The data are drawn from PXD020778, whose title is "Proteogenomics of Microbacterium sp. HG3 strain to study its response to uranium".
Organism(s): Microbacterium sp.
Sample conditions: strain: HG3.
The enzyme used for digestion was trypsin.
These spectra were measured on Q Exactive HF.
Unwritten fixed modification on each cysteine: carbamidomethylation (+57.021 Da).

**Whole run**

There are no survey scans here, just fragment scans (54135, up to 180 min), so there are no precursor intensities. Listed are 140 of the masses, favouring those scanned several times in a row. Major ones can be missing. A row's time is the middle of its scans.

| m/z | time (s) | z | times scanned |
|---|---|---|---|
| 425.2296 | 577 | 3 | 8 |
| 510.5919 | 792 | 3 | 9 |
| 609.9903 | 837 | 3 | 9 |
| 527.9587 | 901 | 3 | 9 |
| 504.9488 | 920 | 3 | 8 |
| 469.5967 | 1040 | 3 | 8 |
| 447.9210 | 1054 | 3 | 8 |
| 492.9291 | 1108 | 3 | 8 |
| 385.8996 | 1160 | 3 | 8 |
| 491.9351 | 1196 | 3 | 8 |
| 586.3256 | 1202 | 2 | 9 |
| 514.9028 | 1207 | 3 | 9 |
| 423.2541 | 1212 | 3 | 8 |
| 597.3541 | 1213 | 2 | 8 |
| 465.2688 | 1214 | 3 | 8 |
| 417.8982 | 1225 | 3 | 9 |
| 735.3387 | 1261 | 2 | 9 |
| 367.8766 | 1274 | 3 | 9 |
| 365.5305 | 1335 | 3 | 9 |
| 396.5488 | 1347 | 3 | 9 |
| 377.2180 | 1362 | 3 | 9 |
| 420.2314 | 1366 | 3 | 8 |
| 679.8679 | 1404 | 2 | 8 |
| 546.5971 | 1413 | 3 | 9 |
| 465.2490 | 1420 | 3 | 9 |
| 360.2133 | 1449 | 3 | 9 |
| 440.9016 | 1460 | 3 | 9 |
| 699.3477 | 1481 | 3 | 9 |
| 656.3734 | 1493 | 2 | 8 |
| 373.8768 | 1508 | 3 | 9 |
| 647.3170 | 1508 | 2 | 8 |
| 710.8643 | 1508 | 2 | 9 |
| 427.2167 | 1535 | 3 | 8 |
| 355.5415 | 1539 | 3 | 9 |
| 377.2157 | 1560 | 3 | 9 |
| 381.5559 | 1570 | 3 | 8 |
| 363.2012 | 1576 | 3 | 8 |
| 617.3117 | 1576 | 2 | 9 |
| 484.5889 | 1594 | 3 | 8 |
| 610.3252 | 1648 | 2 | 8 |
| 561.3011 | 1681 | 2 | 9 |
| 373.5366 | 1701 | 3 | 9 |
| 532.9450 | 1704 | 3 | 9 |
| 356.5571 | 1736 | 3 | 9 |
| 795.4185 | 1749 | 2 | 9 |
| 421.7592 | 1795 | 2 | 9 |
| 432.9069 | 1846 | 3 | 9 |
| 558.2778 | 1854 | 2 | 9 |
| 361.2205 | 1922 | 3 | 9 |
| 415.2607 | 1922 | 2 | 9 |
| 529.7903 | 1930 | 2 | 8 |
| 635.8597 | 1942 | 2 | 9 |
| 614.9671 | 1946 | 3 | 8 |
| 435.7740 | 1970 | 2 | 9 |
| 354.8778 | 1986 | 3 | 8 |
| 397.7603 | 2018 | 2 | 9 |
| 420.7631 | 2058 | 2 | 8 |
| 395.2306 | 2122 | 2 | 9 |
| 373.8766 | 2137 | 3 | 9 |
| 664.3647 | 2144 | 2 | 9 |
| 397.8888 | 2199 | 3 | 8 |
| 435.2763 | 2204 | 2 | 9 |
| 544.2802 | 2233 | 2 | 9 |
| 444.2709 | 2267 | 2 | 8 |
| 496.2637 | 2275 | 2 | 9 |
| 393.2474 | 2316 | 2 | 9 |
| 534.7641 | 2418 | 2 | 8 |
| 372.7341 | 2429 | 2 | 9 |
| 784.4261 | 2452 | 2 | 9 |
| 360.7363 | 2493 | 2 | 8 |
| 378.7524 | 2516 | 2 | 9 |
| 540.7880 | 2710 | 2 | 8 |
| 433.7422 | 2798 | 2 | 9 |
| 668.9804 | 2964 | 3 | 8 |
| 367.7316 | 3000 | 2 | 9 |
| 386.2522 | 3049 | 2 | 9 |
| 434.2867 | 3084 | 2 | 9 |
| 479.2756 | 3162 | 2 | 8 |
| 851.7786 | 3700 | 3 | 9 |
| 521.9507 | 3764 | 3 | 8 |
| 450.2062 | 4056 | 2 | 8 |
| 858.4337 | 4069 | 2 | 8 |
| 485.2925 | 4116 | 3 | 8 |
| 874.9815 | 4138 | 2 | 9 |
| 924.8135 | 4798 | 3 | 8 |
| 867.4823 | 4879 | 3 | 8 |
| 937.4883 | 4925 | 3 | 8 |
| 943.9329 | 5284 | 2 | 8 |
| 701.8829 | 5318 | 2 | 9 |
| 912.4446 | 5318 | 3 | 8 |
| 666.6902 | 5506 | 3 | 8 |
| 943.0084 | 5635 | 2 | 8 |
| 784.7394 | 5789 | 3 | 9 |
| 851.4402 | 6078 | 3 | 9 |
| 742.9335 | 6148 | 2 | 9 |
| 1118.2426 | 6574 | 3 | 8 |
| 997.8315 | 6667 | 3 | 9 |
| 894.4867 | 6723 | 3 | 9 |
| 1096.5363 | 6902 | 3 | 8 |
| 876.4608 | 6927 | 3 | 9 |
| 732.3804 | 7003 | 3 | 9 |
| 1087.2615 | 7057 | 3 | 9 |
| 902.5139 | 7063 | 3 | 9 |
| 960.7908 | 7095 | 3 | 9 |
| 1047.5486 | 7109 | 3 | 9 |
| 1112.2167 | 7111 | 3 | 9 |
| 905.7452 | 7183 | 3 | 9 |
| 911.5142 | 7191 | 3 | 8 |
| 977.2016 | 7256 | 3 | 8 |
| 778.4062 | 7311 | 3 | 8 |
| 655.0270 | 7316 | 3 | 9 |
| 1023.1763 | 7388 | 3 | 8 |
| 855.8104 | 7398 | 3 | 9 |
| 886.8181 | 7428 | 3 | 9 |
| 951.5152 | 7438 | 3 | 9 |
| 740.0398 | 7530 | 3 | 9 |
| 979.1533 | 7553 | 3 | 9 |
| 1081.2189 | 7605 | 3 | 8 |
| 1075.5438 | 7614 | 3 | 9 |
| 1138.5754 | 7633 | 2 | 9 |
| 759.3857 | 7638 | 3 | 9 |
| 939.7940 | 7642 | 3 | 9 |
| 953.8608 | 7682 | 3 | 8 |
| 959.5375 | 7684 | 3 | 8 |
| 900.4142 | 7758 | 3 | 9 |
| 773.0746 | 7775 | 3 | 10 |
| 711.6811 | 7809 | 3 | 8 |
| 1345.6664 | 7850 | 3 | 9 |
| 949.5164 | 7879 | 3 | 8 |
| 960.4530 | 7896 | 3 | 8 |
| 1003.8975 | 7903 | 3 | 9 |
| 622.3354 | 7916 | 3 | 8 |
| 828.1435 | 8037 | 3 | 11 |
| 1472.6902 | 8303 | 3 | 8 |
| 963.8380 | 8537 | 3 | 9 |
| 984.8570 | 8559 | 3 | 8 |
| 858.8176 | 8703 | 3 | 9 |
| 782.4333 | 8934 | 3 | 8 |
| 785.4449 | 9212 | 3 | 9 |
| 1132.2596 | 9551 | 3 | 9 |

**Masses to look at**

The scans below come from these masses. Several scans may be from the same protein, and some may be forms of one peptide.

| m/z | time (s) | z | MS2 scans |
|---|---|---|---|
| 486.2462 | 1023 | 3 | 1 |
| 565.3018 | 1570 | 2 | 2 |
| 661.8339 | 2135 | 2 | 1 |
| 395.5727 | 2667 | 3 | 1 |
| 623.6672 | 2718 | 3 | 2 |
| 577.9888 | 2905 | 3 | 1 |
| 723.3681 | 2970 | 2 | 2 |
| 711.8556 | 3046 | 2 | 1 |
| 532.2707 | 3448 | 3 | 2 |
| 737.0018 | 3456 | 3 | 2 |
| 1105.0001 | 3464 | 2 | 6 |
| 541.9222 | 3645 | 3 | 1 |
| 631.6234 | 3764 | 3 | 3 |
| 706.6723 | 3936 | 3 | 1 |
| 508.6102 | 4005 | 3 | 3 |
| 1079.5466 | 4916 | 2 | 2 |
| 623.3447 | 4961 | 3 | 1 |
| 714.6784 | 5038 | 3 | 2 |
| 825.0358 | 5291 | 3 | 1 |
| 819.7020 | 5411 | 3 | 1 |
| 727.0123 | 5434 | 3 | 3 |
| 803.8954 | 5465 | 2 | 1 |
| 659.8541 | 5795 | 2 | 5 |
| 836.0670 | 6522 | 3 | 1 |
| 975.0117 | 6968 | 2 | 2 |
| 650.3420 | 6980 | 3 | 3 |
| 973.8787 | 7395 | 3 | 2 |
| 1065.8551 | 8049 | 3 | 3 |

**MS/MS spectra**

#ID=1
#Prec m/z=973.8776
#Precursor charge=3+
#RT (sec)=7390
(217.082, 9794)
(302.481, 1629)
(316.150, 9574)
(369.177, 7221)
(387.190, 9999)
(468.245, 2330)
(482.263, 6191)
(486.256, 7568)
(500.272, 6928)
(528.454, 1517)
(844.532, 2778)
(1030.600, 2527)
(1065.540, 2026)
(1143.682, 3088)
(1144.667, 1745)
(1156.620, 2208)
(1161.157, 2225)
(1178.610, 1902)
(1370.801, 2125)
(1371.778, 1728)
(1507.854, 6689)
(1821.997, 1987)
Proposed peptide: EVSAVLPTTSIQSVHNILADLTTAGLIR - uncertain / AVSEVLPTTSIQSVHNILADLTTAGLIR - outside chance
The evidence is split between these peptides.
Explained peaks (best match): [(844.532, "y8+"), (1030.600, "y10+"), (1143.682, "y11+"), (1370.801, "y13+"), (1507.854, "y14+"), (1821.997, "y17+"), (1161.157, "y22++"), (316.150, "b3+"), (387.190, "b4+"), (486.256, "b5+"), (369.177, "b4-H2O+"), (468.245, "b5-H2O+"), (500.272, "internal-PTTSI")]

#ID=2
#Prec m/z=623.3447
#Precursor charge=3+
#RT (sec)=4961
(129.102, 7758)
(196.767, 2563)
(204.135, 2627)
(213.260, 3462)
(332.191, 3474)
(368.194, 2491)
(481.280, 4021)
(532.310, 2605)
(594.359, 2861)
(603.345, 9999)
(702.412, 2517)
Proposed peptide: GPAAAILLTDDQVASLGAGK - probable
Explained peaks: [(204.135, "y2+"), (332.191, "y4+"), (532.310, "y6+"), (603.345, "y7+"), (702.412, "y8+"), (368.194, "b5+"), (481.280, "b6+"), (594.359, "b7+"), (129.102, "y1-H2O+")]

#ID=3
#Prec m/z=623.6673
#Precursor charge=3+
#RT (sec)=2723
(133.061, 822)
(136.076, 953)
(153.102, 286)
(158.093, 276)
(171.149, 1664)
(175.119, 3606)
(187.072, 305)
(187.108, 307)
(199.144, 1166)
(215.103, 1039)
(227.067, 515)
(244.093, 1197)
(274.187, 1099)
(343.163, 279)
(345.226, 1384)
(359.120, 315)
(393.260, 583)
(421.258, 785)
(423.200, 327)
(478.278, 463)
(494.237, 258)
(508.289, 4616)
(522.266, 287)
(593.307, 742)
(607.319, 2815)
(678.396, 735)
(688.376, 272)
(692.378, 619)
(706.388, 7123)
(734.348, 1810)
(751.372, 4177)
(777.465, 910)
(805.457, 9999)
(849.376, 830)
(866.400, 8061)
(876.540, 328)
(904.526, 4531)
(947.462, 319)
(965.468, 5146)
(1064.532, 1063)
Proposed peptide: VIAHGEVVVVDQDYAVR - secure
Explained peaks: [(175.119, "y1+"), (274.187, "y2+"), (345.226, "y3+"), (508.289, "y4+"), (751.372, "y6+"), (866.400, "y7+"), (965.468, "y8+"), (1064.532, "y9+"), (421.258, "b4+"), (478.278, "b5+"), (607.319, "b6+"), (706.388, "b7+"), (805.457, "b8+"), (904.526, "b9+"), (158.093, "y1-NH3+"), (734.348, "y6-NH3+"), (849.376, "y7-NH3+"), (947.462, "y8-H2O+"), (688.376, "b7-H2O+"), (393.260, "a4+"), (678.396, "a7+"), (777.465, "a8+"), (171.149, "internal-VV-CO"), (187.072, "internal-GE"), (187.108, "internal-VD-CO"), (199.144, "internal-VV"), (215.103, "internal-VD"), (244.093, "internal-DQ"), (343.163, "internal-VDQ"), (359.120, "internal-DQD"), (423.200, "internal-HGEV"), (136.076, "immonium Y")]

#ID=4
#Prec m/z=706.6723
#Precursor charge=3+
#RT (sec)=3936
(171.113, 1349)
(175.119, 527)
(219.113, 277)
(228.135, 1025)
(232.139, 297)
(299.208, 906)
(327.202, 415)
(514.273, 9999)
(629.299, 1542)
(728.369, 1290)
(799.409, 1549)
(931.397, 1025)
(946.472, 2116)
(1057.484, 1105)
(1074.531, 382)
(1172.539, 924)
Proposed peptide: AVGVDTGGCNIQFAVDPANGR - secure
Explained peaks: [(175.119, "y1+"), (232.139, "y2+"), (514.273, "y5+"), (629.299, "y6+"), (728.369, "y7+"), (799.409, "y8+"), (946.472, "y9+"), (1074.531, "y10+"), (171.113, "b2+"), (228.135, "b3+"), (327.202, "b4+"), (931.397, "b10+"), (1172.539, "b12+"), (299.208, "a4+"), (219.113, "internal-FA")]

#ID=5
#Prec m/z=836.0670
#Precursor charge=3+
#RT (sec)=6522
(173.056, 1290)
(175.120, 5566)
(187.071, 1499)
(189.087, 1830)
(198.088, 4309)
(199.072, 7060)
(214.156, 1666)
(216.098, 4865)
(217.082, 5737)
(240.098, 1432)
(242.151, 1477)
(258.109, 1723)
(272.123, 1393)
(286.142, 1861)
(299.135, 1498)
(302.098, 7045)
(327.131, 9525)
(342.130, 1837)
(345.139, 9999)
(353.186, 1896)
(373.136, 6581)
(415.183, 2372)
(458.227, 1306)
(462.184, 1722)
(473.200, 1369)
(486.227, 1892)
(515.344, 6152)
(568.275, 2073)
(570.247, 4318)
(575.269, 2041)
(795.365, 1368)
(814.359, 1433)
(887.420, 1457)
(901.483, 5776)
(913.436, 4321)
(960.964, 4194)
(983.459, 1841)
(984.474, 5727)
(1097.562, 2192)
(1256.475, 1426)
Proposed peptide: not identified

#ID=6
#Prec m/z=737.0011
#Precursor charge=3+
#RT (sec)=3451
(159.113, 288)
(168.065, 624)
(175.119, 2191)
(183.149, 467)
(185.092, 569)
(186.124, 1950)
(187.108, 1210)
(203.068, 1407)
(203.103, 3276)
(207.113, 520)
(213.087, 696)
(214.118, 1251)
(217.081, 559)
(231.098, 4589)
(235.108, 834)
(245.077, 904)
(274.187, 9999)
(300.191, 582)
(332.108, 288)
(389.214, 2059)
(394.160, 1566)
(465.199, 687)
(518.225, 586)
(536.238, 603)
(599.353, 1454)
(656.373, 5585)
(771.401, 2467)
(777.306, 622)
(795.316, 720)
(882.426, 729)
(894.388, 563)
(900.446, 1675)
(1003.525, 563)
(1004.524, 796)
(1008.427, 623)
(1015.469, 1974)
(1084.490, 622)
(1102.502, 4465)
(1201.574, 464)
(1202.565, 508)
Proposed peptide: TEYAASDGVNVSDEDGPIDVR - secure
Explained peaks: [(175.119, "y1+"), (274.187, "y2+"), (389.214, "y3+"), (599.353, "y5+"), (656.373, "y6+"), (771.401, "y7+"), (900.446, "y8+"), (1015.469, "y9+"), (1102.502, "y10+"), (1201.574, "y11+"), (231.098, "b2+"), (394.160, "b3+"), (465.199, "b4+"), (536.238, "b5+"), (795.316, "b8+"), (894.388, "b9+"), (1008.427, "b10+"), (882.426, "y8-H2O+"), (1084.490, "y10-H2O+"), (213.087, "b2-H2O+"), (518.225, "b5-H2O+"), (777.306, "b8-H2O+"), (203.103, "a2+"), (159.113, "internal-VS-CO"), (186.124, "internal-VN-CO"), (187.108, "internal-VS"), (203.068, "internal-SD"), (207.113, "internal-YA-CO"), (214.118, "internal-VN"), (217.081, "internal-DE-CO"), (235.108, "internal-YA"), (245.077, "internal-DE"), (332.108, "internal-SDE")]

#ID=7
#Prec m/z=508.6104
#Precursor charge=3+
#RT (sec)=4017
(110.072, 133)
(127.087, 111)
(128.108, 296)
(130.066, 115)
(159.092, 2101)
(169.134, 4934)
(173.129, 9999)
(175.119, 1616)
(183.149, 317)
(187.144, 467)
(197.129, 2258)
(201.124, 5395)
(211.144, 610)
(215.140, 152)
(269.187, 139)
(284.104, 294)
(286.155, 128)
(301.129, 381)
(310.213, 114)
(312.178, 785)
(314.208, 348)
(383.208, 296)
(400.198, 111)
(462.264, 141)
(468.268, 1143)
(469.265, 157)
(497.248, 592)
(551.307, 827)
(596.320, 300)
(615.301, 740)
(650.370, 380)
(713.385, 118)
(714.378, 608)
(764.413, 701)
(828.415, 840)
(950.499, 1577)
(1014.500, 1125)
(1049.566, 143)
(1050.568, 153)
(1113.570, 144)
Proposed peptide: SLLPVWNVM[Oxidation]GVHR - secure
From: Chlorite dismutase family protein (NMQ05_16305, A0ACD4B4R4, Microbacterium maritypicum)
Explained peaks: [(175.119, "y1+"), (312.178, "y2+"), (468.268, "y4+"), (615.301, "y5+"), (714.378, "y6+"), (828.415, "y7+"), (1014.500, "y8+"), (201.124, "b2+"), (314.208, "b3+"), (1113.570, "b10+"), (551.307, "y5-CH4SO+"), (650.370, "y6-CH4SO+"), (764.413, "y7-CH4SO+"), (950.499, "y8-CH4SO+"), (1049.566, "y9-CH4SO+"), (173.129, "a2+"), (169.134, "internal-PV-CO"), (183.149, "internal-LP-CO"), (197.129, "internal-PV"), (211.144, "internal-LP"), (286.155, "internal-VW"), (301.129, "internal-WN"), (310.213, "internal-LPV"), (383.208, "internal-PVW"), (400.198, "internal-VWN"), (497.248, "internal-PVWN"), (596.320, "internal-PVWNV"), (110.072, "immonium H"), (159.092, "immonium W"), (1050.568, "y9-CH4SO+ 13C")]

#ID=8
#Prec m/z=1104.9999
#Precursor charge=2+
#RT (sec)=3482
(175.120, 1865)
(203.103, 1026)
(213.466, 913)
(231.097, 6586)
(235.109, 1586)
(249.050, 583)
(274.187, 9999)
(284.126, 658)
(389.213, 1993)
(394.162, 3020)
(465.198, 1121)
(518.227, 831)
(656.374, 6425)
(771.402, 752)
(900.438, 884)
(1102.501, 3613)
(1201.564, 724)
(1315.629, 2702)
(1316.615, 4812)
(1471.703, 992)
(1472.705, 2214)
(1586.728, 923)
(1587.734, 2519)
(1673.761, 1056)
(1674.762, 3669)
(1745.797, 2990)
Same neutral mass as scan 6, in a different charge state. Shared peaks include scan 6's y1+, y2+, y3+, y6+, y7+, y8+, y10+ and y11+.
Proposed peptide: TEYAASDGVNVSDEDGPIDVR - secure
Explained peaks: [(175.120, "y1+"), (274.187, "y2+"), (389.213, "y3+"), (656.374, "y6+"), (771.402, "y7+"), (900.438, "y8+"), (1102.501, "y10+"), (1201.564, "y11+"), (1315.629, "y12+"), (1471.703, "y14+"), (1586.728, "y15+"), (1673.761, "y16+"), (231.097, "b2+"), (394.162, "b3+"), (465.198, "b4+"), (518.227, "b5-H2O+"), (203.103, "a2+"), (235.109, "internal-YA")]

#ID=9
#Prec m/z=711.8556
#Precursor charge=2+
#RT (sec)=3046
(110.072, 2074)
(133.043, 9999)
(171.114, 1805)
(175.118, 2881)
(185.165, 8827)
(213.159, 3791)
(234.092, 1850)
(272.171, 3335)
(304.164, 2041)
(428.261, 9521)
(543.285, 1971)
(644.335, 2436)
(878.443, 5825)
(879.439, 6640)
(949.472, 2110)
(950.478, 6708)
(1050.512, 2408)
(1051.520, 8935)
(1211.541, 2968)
Proposed peptide: VLCTASFTN[Deamidated]GVPR - secure
From: Ribonuclease PH (rph, A0AAJ6AQ57, Microbacterium maritypicum)
Explained peaks: [(175.118, "y1+"), (272.171, "y2+"), (428.261, "y4+"), (543.285, "y5+"), (644.335, "y6+"), (878.443, "y8+"), (949.472, "y9+"), (1050.512, "y10+"), (213.159, "b2+"), (185.165, "a2+"), (133.043, "immonium C(cam)")]

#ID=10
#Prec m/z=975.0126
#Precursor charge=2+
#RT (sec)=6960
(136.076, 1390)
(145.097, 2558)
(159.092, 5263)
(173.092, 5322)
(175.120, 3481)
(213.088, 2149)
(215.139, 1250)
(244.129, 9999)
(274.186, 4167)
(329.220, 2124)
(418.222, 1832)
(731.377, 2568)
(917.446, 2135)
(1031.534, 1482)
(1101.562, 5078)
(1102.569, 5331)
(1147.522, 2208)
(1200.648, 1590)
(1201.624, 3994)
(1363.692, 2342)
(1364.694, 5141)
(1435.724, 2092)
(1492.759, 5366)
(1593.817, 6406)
Proposed peptide: TAAITGAYVALADAIEWGR - secure
From: Ribonuclease PH (rph, A0AAJ6AQ57, Microbacterium maritypicum)
Explained peaks: [(175.120, "y1+"), (418.222, "y3+"), (731.377, "y6+"), (917.446, "y8+"), (1101.562, "y10+"), (1200.648, "y11+"), (1363.692, "y12+"), (173.092, "b2+"), (244.129, "b3+"), (145.097, "a2+"), (215.139, "internal-IT"), (136.076, "immonium Y"), (159.092, "immonium W"), (1102.569, "y10+ 13C")]

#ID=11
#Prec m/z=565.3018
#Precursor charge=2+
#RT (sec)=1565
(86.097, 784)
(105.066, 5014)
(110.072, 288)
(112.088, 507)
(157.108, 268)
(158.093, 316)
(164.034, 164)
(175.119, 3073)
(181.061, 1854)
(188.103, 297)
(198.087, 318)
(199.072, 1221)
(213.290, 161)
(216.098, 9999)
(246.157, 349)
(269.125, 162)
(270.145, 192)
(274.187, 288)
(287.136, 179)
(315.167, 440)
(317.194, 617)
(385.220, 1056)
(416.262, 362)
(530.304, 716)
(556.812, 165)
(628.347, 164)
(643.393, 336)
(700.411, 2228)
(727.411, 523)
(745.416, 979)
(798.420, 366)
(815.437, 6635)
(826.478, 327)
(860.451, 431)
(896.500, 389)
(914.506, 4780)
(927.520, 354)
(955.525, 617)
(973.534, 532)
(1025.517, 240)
Proposed peptide: TNVCARVPGR - probable
From: a variant or close relative of M20/M25/M40 family metallo-hydrolase (NMQ05_09200, A0ACD4BAY0, Microbacterium maritypicum)
Explained peaks: [(175.119, "y1+"), (815.437, "y7+"), (914.506, "y8+"), (216.098, "b2+"), (315.167, "b3+"), (157.108, "y1-H2O+"), (158.093, "y1-NH3+"), (198.087, "b2-H2O+"), (199.072, "b2-NH3+"), (188.103, "a2+"), (112.088, "immonium R-NH3")]
Another precursor seems to contribute: RIDVGSVVER, 2+, precursor 565.32. Ions: b3+ 385.220, b6+ 628.347, b7+ 727.411, b8+ 826.478, y8+ 860.451, b9+ 955.525, y9+ 973.534

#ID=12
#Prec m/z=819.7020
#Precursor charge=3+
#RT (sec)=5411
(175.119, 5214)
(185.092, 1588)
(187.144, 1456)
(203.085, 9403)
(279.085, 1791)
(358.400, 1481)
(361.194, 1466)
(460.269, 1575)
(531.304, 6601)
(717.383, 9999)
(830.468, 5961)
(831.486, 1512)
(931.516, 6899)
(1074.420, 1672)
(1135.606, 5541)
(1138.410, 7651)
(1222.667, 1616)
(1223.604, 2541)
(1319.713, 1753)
Proposed peptide: M[Oxidation]MSEERDENPSGFTLWAVWR - uncertain / MM[Oxidation]SEERDENPSGFTLWAVWR - uncertain
Positional isomers that this scan does not fully resolve.
From: Chlorite dismutase family protein (NMQ05_16305, A0ACD4B4R4, Microbacterium maritypicum)
Explained peaks (best match): [(175.119, "y1+"), (460.269, "y3+"), (531.304, "y4+"), (717.383, "y5+"), (830.468, "y6+"), (931.516, "y7+"), (1135.606, "y9+"), (279.085, "b2+"), (1138.410, "b9+"), (1074.420, "b9-CH4SO+"), (185.092, "internal-PS")]

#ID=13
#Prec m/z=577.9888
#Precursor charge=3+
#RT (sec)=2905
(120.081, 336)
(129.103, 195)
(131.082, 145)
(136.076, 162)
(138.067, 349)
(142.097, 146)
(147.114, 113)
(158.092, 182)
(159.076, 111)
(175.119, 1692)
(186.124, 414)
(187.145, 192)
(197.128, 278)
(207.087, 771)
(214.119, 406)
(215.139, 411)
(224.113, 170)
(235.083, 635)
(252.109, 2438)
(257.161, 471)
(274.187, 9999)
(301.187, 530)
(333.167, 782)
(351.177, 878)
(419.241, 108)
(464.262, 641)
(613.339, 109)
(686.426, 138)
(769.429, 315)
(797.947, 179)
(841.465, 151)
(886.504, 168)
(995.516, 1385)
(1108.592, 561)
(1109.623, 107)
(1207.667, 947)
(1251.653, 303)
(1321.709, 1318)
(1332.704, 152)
Proposed peptide: HNVIPERAEALIDVR - secure
From: M20/M25/M40 family metallo-hydrolase (NMQ05_09200, A0ACD4BAY0, Microbacterium maritypicum)
Explained peaks: [(175.119, "y1+"), (274.187, "y2+"), (686.426, "y6+"), (886.504, "y8+"), (797.947, "y14++"), (252.109, "b2+"), (351.177, "b3+"), (464.262, "b4+"), (158.092, "y1-NH3+"), (257.161, "y2-NH3+"), (1251.653, "y11-NH3+"), (235.083, "b2-NH3+"), (333.167, "b3-H2O+"), (224.113, "a2+"), (186.124, "internal-NV-CO"), (214.119, "internal-NV")]

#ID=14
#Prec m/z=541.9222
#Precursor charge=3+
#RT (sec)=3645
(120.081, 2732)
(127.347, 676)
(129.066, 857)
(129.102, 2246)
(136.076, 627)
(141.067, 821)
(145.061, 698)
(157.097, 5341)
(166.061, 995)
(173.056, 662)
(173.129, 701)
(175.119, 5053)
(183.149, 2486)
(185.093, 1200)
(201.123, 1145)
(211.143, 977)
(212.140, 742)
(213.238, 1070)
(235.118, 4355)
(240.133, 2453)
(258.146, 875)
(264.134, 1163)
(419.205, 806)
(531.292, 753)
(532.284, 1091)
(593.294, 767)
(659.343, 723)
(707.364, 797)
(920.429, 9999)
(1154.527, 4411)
Proposed peptide: DGISPPHPEGFWER - probable
Explained peaks: [(175.119, "y1+"), (920.429, "y7+"), (1154.527, "y9+"), (173.056, "b2+"), (145.061, "a2+"), (258.146, "a3+"), (157.097, "internal-SP-CO"), (173.129, "internal-IS-CO"), (185.093, "internal-SP"), (201.123, "internal-IS"), (235.118, "internal-PH"), (419.205, "internal-SPPH"), (120.081, "immonium F")]

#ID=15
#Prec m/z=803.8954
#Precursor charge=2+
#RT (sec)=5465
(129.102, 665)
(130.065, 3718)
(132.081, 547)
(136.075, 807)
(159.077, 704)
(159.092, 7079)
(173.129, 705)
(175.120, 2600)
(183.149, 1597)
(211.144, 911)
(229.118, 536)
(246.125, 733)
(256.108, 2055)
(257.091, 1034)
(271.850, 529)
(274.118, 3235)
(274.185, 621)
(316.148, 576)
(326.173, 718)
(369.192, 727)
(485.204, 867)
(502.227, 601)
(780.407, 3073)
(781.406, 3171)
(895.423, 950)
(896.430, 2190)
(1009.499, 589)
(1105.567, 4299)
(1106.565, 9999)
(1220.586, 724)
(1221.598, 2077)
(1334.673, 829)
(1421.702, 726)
Proposed peptide: WSIDPLDGTSNFVR - secure
Explained peaks: [(175.120, "y1+"), (274.185, "y2+"), (780.407, "y7+"), (895.423, "y8+"), (1105.567, "y10+"), (1220.586, "y11+"), (274.118, "b2+"), (502.227, "b4+"), (256.108, "b2-H2O+"), (369.192, "b3-H2O+"), (246.125, "a2+"), (159.077, "internal-GT"), (183.149, "internal-PL-CO"), (211.144, "internal-PL"), (229.118, "internal-ID"), (316.148, "internal-SID"), (326.173, "internal-IDP"), (159.092, "immonium W")]

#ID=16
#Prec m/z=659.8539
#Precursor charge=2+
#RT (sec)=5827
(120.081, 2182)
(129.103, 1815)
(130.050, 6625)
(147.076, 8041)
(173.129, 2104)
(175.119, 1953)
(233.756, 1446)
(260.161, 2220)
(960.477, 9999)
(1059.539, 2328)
Proposed peptide: LRFDEIADVLQ - probable
From: Chlorite dismutase family protein (NMQ05_16305, A0ACD4B4R4, Microbacterium maritypicum)
Explained peaks: [(147.076, "y1+"), (260.161, "y2+"), (960.477, "b8+"), (1059.539, "b9+"), (130.050, "y1-NH3+"), (120.081, "immonium F")]

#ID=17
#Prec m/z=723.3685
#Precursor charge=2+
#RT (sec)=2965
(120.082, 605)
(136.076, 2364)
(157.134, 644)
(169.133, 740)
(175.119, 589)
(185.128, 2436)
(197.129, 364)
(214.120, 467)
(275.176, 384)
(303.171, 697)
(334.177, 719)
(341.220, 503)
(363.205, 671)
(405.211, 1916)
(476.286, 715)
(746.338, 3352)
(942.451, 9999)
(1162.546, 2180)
Proposed peptide: LAVGYPVPEDETR - secure
Explained peaks: [(175.119, "y1+"), (405.211, "y3+"), (746.338, "y6+"), (942.451, "y8+"), (1162.546, "y10+"), (185.128, "b2+"), (341.220, "b4+"), (157.134, "a2+"), (169.133, "internal-PV-CO"), (197.129, "internal-PV"), (136.076, "immonium Y")]

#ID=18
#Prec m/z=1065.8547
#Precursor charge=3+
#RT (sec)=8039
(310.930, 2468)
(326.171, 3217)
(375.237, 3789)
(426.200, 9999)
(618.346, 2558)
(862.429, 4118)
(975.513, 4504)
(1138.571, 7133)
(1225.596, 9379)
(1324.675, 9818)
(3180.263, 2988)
Proposed peptide: NPDLPVTENDSTELETIVSYIEDSGVTVR with an M+3 precursor - favoured / NPDLPVTEN[Deamidated]DSTELETIVSYIEDSGVTVR with an M+2 precursor - outside chance / N[Deamidated]PDLPVTENDSTELETIVSYIEDSGVTVR with an M+2 precursor - outside chance
The 1 Da shift has two readings: isotope or deamidation.
From: Chlorite dismutase family protein (NMQ05_16305, A0ACD4B4R4, Microbacterium maritypicum)
Explained peaks (best match): [(375.237, "y3+"), (618.346, "y6+"), (862.429, "y8+"), (975.513, "y9+"), (1138.571, "y10+"), (1225.596, "y11+"), (1324.675, "y12+"), (326.171, "internal-PDL")]

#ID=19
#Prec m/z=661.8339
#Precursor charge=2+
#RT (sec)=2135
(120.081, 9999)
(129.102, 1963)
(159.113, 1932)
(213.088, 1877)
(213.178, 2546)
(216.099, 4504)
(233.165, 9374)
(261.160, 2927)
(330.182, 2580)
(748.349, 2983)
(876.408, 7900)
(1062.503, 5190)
Proposed peptide: LFSVGAGASEEGAK - uncertain
Explained peaks: [(748.349, "y8+"), (876.408, "y10+"), (1062.503, "y12+"), (261.160, "b2+"), (129.102, "y1-H2O+"), (330.182, "b3-H2O+"), (233.165, "a2+"), (216.099, "internal-GAS"), (120.081, "immonium F")]

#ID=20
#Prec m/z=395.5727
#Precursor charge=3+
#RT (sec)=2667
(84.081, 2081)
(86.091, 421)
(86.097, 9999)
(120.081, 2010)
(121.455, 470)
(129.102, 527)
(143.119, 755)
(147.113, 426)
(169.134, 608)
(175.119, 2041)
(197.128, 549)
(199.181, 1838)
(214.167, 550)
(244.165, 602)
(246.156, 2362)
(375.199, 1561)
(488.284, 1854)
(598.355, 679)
Proposed peptide: KADIVAVIEAR - secure
Explained peaks: [(175.119, "y1+"), (246.156, "y2+"), (375.199, "y3+"), (488.284, "y4+"), (598.355, "b6+"), (84.081, "immonium K-NH3"), (86.097, "immonium L/I")]

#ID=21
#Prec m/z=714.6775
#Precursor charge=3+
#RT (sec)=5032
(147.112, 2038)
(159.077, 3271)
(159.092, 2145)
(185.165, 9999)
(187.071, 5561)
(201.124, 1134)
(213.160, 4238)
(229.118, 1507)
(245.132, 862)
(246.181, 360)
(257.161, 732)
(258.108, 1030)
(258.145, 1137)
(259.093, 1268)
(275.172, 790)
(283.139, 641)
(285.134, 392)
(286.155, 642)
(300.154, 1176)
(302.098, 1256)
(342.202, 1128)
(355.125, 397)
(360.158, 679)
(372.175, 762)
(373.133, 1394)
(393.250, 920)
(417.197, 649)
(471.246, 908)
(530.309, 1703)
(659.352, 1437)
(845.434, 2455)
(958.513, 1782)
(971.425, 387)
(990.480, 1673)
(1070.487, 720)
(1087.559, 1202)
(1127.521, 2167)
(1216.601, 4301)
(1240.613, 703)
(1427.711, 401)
Proposed peptide: ADADLMVWLHGDTAEELQK - probable
From: Chlorite dismutase family protein (NMQ05_16305, A0ACD4B4R4, Microbacterium maritypicum)
Explained peaks: [(147.112, "y1+"), (275.172, "y2+"), (990.480, "y9+"), (1127.521, "y10+"), (1240.613, "y11+"), (187.071, "b2+"), (258.108, "b3+"), (373.133, "b4+"), (257.161, "y2-H2O+"), (258.145, "y2-NH3+"), (355.125, "b4-H2O+"), (159.077, "a2+"), (300.154, "internal-ADL"), (302.098, "internal-DAD"), (360.158, "internal-DLM"), (372.175, "internal-EEL"), (417.197, "internal-MVW"), (159.092, "immonium W")]

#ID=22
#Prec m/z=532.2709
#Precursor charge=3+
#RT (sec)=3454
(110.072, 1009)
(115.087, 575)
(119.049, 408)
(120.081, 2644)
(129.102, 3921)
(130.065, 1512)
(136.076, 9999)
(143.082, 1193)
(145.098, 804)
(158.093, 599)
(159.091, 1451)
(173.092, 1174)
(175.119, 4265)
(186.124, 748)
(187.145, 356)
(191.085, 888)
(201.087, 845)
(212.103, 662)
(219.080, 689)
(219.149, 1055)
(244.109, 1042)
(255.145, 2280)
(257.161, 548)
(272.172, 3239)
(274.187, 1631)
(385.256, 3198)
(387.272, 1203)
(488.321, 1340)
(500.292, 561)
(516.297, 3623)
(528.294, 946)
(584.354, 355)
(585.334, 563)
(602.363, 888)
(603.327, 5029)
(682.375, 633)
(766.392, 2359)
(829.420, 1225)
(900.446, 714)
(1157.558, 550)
Proposed peptide: GKGWVTAEYSMLPR - secure
From: Ribonuclease PH (rph, A0AAJ6AQ57, Microbacterium maritypicum)
Explained peaks: [(175.119, "y1+"), (272.172, "y2+"), (385.256, "y3+"), (516.297, "y4+"), (603.327, "y5+"), (766.392, "y6+"), (186.124, "b2+"), (528.294, "b5+"), (829.420, "b8+"), (158.093, "y1-NH3+"), (255.145, "y2-NH3+"), (145.098, "internal-TA-CO"), (173.092, "internal-TA"), (191.085, "internal-SM-CO"), (201.087, "internal-AE"), (219.080, "internal-SM"), (244.109, "internal-GW"), (136.076, "immonium Y"), (159.091, "immonium W")]

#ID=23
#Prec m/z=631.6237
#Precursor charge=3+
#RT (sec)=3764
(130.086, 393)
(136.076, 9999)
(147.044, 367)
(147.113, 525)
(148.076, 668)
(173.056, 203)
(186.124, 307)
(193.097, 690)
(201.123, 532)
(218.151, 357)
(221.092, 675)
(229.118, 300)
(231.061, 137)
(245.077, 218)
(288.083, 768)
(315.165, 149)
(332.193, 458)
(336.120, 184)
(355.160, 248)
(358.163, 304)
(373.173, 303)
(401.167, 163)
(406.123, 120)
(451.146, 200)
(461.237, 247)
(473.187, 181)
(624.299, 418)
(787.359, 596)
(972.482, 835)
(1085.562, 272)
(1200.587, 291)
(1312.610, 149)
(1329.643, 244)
Proposed peptide: YGDDIEDLGKYYENAK - secure
Explained peaks: [(147.113, "y1+"), (218.151, "y2+"), (332.193, "y3+"), (461.237, "y4+"), (624.299, "y5+"), (787.359, "y6+"), (972.482, "y8+"), (1085.562, "y9+"), (1200.587, "y10+"), (1329.643, "y11+"), (221.092, "b2+"), (336.120, "b3+"), (451.146, "b4+"), (130.086, "y1-NH3+"), (201.123, "y2-NH3+"), (315.165, "y3-NH3+"), (1312.610, "y11-NH3+"), (193.097, "a2+"), (173.056, "internal-GD"), (186.124, "internal-GK"), (229.118, "internal-DI"), (231.061, "internal-DD"), (245.077, "internal-ED"), (288.083, "internal-GDD"), (358.163, "internal-DIE"), (401.167, "internal-GDDI"), (473.187, "internal-DDIE"), (136.076, "immonium Y")]

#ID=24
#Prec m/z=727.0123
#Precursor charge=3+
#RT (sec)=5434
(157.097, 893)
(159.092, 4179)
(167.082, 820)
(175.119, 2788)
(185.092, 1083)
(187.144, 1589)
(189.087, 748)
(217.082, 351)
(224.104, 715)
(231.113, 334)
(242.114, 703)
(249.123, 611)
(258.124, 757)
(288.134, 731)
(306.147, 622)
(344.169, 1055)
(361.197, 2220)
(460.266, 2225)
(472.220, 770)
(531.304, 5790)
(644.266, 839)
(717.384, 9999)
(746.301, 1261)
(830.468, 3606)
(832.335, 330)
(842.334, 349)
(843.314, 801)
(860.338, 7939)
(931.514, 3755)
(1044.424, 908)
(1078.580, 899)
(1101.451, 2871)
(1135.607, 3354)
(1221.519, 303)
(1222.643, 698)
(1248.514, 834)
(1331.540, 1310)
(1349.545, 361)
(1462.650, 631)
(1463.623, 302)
Proposed peptide: SEERDENPSGFTLWAVWR - secure
From: Chlorite dismutase family protein (NMQ05_16305, A0ACD4B4R4, Microbacterium maritypicum)
Explained peaks: [(175.119, "y1+"), (361.197, "y2+"), (460.266, "y3+"), (531.304, "y4+"), (717.384, "y5+"), (830.468, "y6+"), (931.514, "y7+"), (1078.580, "y8+"), (1135.607, "y9+"), (1222.643, "y10+"), (217.082, "b2+"), (746.301, "b6+"), (860.338, "b7+"), (1044.424, "b9+"), (1101.451, "b10+"), (1248.514, "b11+"), (1462.650, "b13+"), (344.169, "y2-NH3+"), (842.334, "b7-H2O+"), (843.314, "b7-NH3+"), (1331.540, "b12-H2O+"), (189.087, "a2+"), (157.097, "internal-PS-CO"), (167.082, "internal-PS-H2O"), (185.092, "internal-PS"), (224.104, "internal-PSG-H2O"), (231.113, "internal-FT-H2O"), (242.114, "internal-PSG"), (249.123, "internal-FT"), (258.124, "internal-WA"), (288.134, "internal-GFT-H2O"), (306.147, "internal-GFT"), (159.092, "immonium W")]

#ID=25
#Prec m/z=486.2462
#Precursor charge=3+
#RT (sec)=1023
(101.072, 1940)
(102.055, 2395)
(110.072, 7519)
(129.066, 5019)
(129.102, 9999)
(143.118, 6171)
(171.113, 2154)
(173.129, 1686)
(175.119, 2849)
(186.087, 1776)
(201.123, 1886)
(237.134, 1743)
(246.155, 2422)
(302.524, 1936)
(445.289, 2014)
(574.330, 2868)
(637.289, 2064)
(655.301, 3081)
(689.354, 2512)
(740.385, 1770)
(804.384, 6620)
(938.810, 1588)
Proposed peptide: not identified

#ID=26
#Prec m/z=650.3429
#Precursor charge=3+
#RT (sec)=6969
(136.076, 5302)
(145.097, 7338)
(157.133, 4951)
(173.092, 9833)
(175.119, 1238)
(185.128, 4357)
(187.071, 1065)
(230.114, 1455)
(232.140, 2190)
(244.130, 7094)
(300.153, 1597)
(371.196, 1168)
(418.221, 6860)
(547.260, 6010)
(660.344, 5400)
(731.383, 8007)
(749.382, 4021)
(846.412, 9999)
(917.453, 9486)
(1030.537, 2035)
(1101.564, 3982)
The same neutral mass as scan 10, in a different charge state and at about the same time. Shared peaks include scan 10's b2+, b3+, y1+, y3+, y6+, y8+ and y10+.
Proposed peptide: TAAITGAYVALADAIEWGR - secure
From: Ribonuclease PH (rph, A0AAJ6AQ57, Microbacterium maritypicum)
Explained peaks: [(175.119, "y1+"), (232.140, "y2+"), (418.221, "y3+"), (547.260, "y4+"), (660.344, "y5+"), (731.383, "y6+"), (846.412, "y7+"), (917.453, "y8+"), (1030.537, "y9+"), (1101.564, "y10+"), (173.092, "b2+"), (244.130, "b3+"), (749.382, "b8+"), (145.097, "a2+"), (157.133, "internal-AI-CO"), (185.128, "internal-AI"), (187.071, "internal-AD"), (230.114, "internal-TGA"), (300.153, "internal-LAD"), (371.196, "internal-ALAD"), (136.076, "immonium Y")]

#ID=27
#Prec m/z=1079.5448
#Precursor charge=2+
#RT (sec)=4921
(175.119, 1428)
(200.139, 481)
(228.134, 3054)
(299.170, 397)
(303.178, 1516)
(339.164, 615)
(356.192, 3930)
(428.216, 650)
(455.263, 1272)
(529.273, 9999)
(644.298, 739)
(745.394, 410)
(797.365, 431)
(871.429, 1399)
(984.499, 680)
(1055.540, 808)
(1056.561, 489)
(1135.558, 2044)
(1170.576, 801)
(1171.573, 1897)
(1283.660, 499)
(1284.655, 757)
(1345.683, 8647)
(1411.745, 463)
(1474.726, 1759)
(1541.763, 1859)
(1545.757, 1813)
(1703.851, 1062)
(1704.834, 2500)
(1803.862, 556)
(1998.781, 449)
Proposed peptide: VQQVYEQLDALNLDPEQR - secure
Explained peaks: [(175.119, "y1+"), (303.178, "y2+"), (529.273, "y4+"), (644.298, "y5+"), (871.429, "y7+"), (984.499, "y8+"), (1055.540, "y9+"), (1170.576, "y10+"), (1283.660, "y11+"), (228.134, "b2+"), (356.192, "b3+"), (455.263, "b4+"), (339.164, "b3-NH3+"), (200.139, "a2+"), (299.170, "internal-ALN"), (428.216, "internal-QLDA"), (1284.655, "y11+ 13C")]

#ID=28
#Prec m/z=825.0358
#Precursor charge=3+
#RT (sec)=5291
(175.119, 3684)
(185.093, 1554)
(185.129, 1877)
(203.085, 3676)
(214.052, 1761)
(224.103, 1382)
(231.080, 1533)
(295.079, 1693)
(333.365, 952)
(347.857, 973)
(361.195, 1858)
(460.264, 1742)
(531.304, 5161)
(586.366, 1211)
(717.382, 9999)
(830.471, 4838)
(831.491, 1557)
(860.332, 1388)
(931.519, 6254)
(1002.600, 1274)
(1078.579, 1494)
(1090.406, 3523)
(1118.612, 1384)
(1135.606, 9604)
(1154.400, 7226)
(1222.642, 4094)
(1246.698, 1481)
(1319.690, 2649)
Against scan 24, this peptide measures about 294.07 Da heavier. The peaks in common include scan 24's y3+, y4+, y5+, y6+, y7+, y8+, y9+ and y10+. Shifted by that mass: scan 24's b7+ to 1154.400 (b9+ here).
Proposed peptide: M[Oxidation]M[Oxidation]SEERDENPSGFTLWAVWR - secure
From: Chlorite dismutase family protein (NMQ05_16305, A0ACD4B4R4, Microbacterium maritypicum)
Explained peaks: [(175.119, "y1+"), (361.195, "y2+"), (460.264, "y3+"), (531.304, "y4+"), (717.382, "y5+"), (830.471, "y6+"), (931.519, "y7+"), (1078.579, "y8+"), (1135.606, "y9+"), (1222.642, "y10+"), (1319.690, "y11+"), (295.079, "b2+"), (1154.400, "b9+"), (231.080, "b2-CH4SO+"), (1090.406, "b9-CH4SO+"), (185.093, "internal-PS")]

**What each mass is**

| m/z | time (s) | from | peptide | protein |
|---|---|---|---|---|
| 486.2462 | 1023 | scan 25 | unknown | - |
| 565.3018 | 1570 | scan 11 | TNVCARVPGR | a variant or close relative of M20/M25/M40 family metallo-hydrolase (A0ACD4BAY0) |
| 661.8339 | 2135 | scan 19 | LFSVGAGASEEGAK (uncertain) | - |
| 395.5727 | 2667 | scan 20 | KADIVAVIEAR | - |
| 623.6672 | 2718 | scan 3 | VIAHGEVVVVDQDYAVR | - |
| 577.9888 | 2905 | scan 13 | HNVIPERAEALIDVR | M20/M25/M40 family metallo-hydrolase (A0ACD4BAY0) |
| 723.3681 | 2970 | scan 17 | LAVGYPVPEDETR | - |
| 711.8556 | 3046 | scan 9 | VLCTASFTN[Deamidated]GVPR | rph |
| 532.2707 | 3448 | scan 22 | GKGWVTAEYSMLPR | rph |
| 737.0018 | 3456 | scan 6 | TEYAASDGVNVSDEDGPIDVR | - |
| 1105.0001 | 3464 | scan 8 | TEYAASDGVNVSDEDGPIDVR | - |
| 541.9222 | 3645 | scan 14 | DGISPPHPEGFWER | - |
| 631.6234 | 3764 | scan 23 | YGDDIEDLGKYYENAK | - |
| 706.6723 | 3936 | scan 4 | AVGVDTGGCNIQFAVDPANGR | - |
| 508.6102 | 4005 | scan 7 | SLLPVWNVM[Oxidation]GVHR | Chlorite dismutase family protein (A0ACD4B4R4) |
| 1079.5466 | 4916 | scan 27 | VQQVYEQLDALNLDPEQR | - |
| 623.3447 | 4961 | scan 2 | GPAAAILLTDDQVASLGAGK | - |
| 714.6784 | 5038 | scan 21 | ADADLMVWLHGDTAEELQK | Chlorite dismutase family protein (A0ACD4B4R4) |
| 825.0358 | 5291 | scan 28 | M[Oxidation]M[Oxidation]SEERDENPSGFTLWAVWR | Chlorite dismutase family protein (A0ACD4B4R4) |
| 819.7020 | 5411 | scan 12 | M[Oxidation]MSEERDENPSGFTLWAVWR (site uncertain) | Chlorite dismutase family protein (A0ACD4B4R4) |
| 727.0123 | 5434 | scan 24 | SEERDENPSGFTLWAVWR | Chlorite dismutase family protein (A0ACD4B4R4) |
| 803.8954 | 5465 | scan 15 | WSIDPLDGTSNFVR | - |
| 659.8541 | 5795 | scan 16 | LRFDEIADVLQ | Chlorite dismutase family protein (A0ACD4B4R4) |
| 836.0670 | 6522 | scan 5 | unknown | - |
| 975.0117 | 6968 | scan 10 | TAAITGAYVALADAIEWGR | rph |
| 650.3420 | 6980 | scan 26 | TAAITGAYVALADAIEWGR | rph |
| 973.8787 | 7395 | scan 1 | EVSAVLPTTSIQSVHNILADLTTAGLIR (uncertain) | - |
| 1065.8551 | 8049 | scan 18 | NPDLPVTENDSTELETIVSYIEDSGVTVR with an M+3 precursor (uncertain) | Chlorite dismutase family protein (A0ACD4B4R4) |

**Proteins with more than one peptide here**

- Scans 7, 12, 16, 18, 21, 24 and 28: 6 peptides of Chlorite dismutase family protein (NMQ05_16305, A0ACD4B4R4, Microbacterium maritypicum). These scans cover residues 1-20, 22-50, 60-78, 91-103 and 216-226 of its 226 residues.
- Scans 9, 10, 22 and 26: 3 peptides of Ribonuclease PH (rph, A0AAJ6AQ57, Microbacterium maritypicum). These scans cover residues 41-53, 59-72 and 131-149 of its 245 residues.
- Scans 11 and 13: 2 peptides of M20/M25/M40 family metallo-hydrolase (NMQ05_09200, A0ACD4BAY0, Microbacterium maritypicum) or of its close relatives.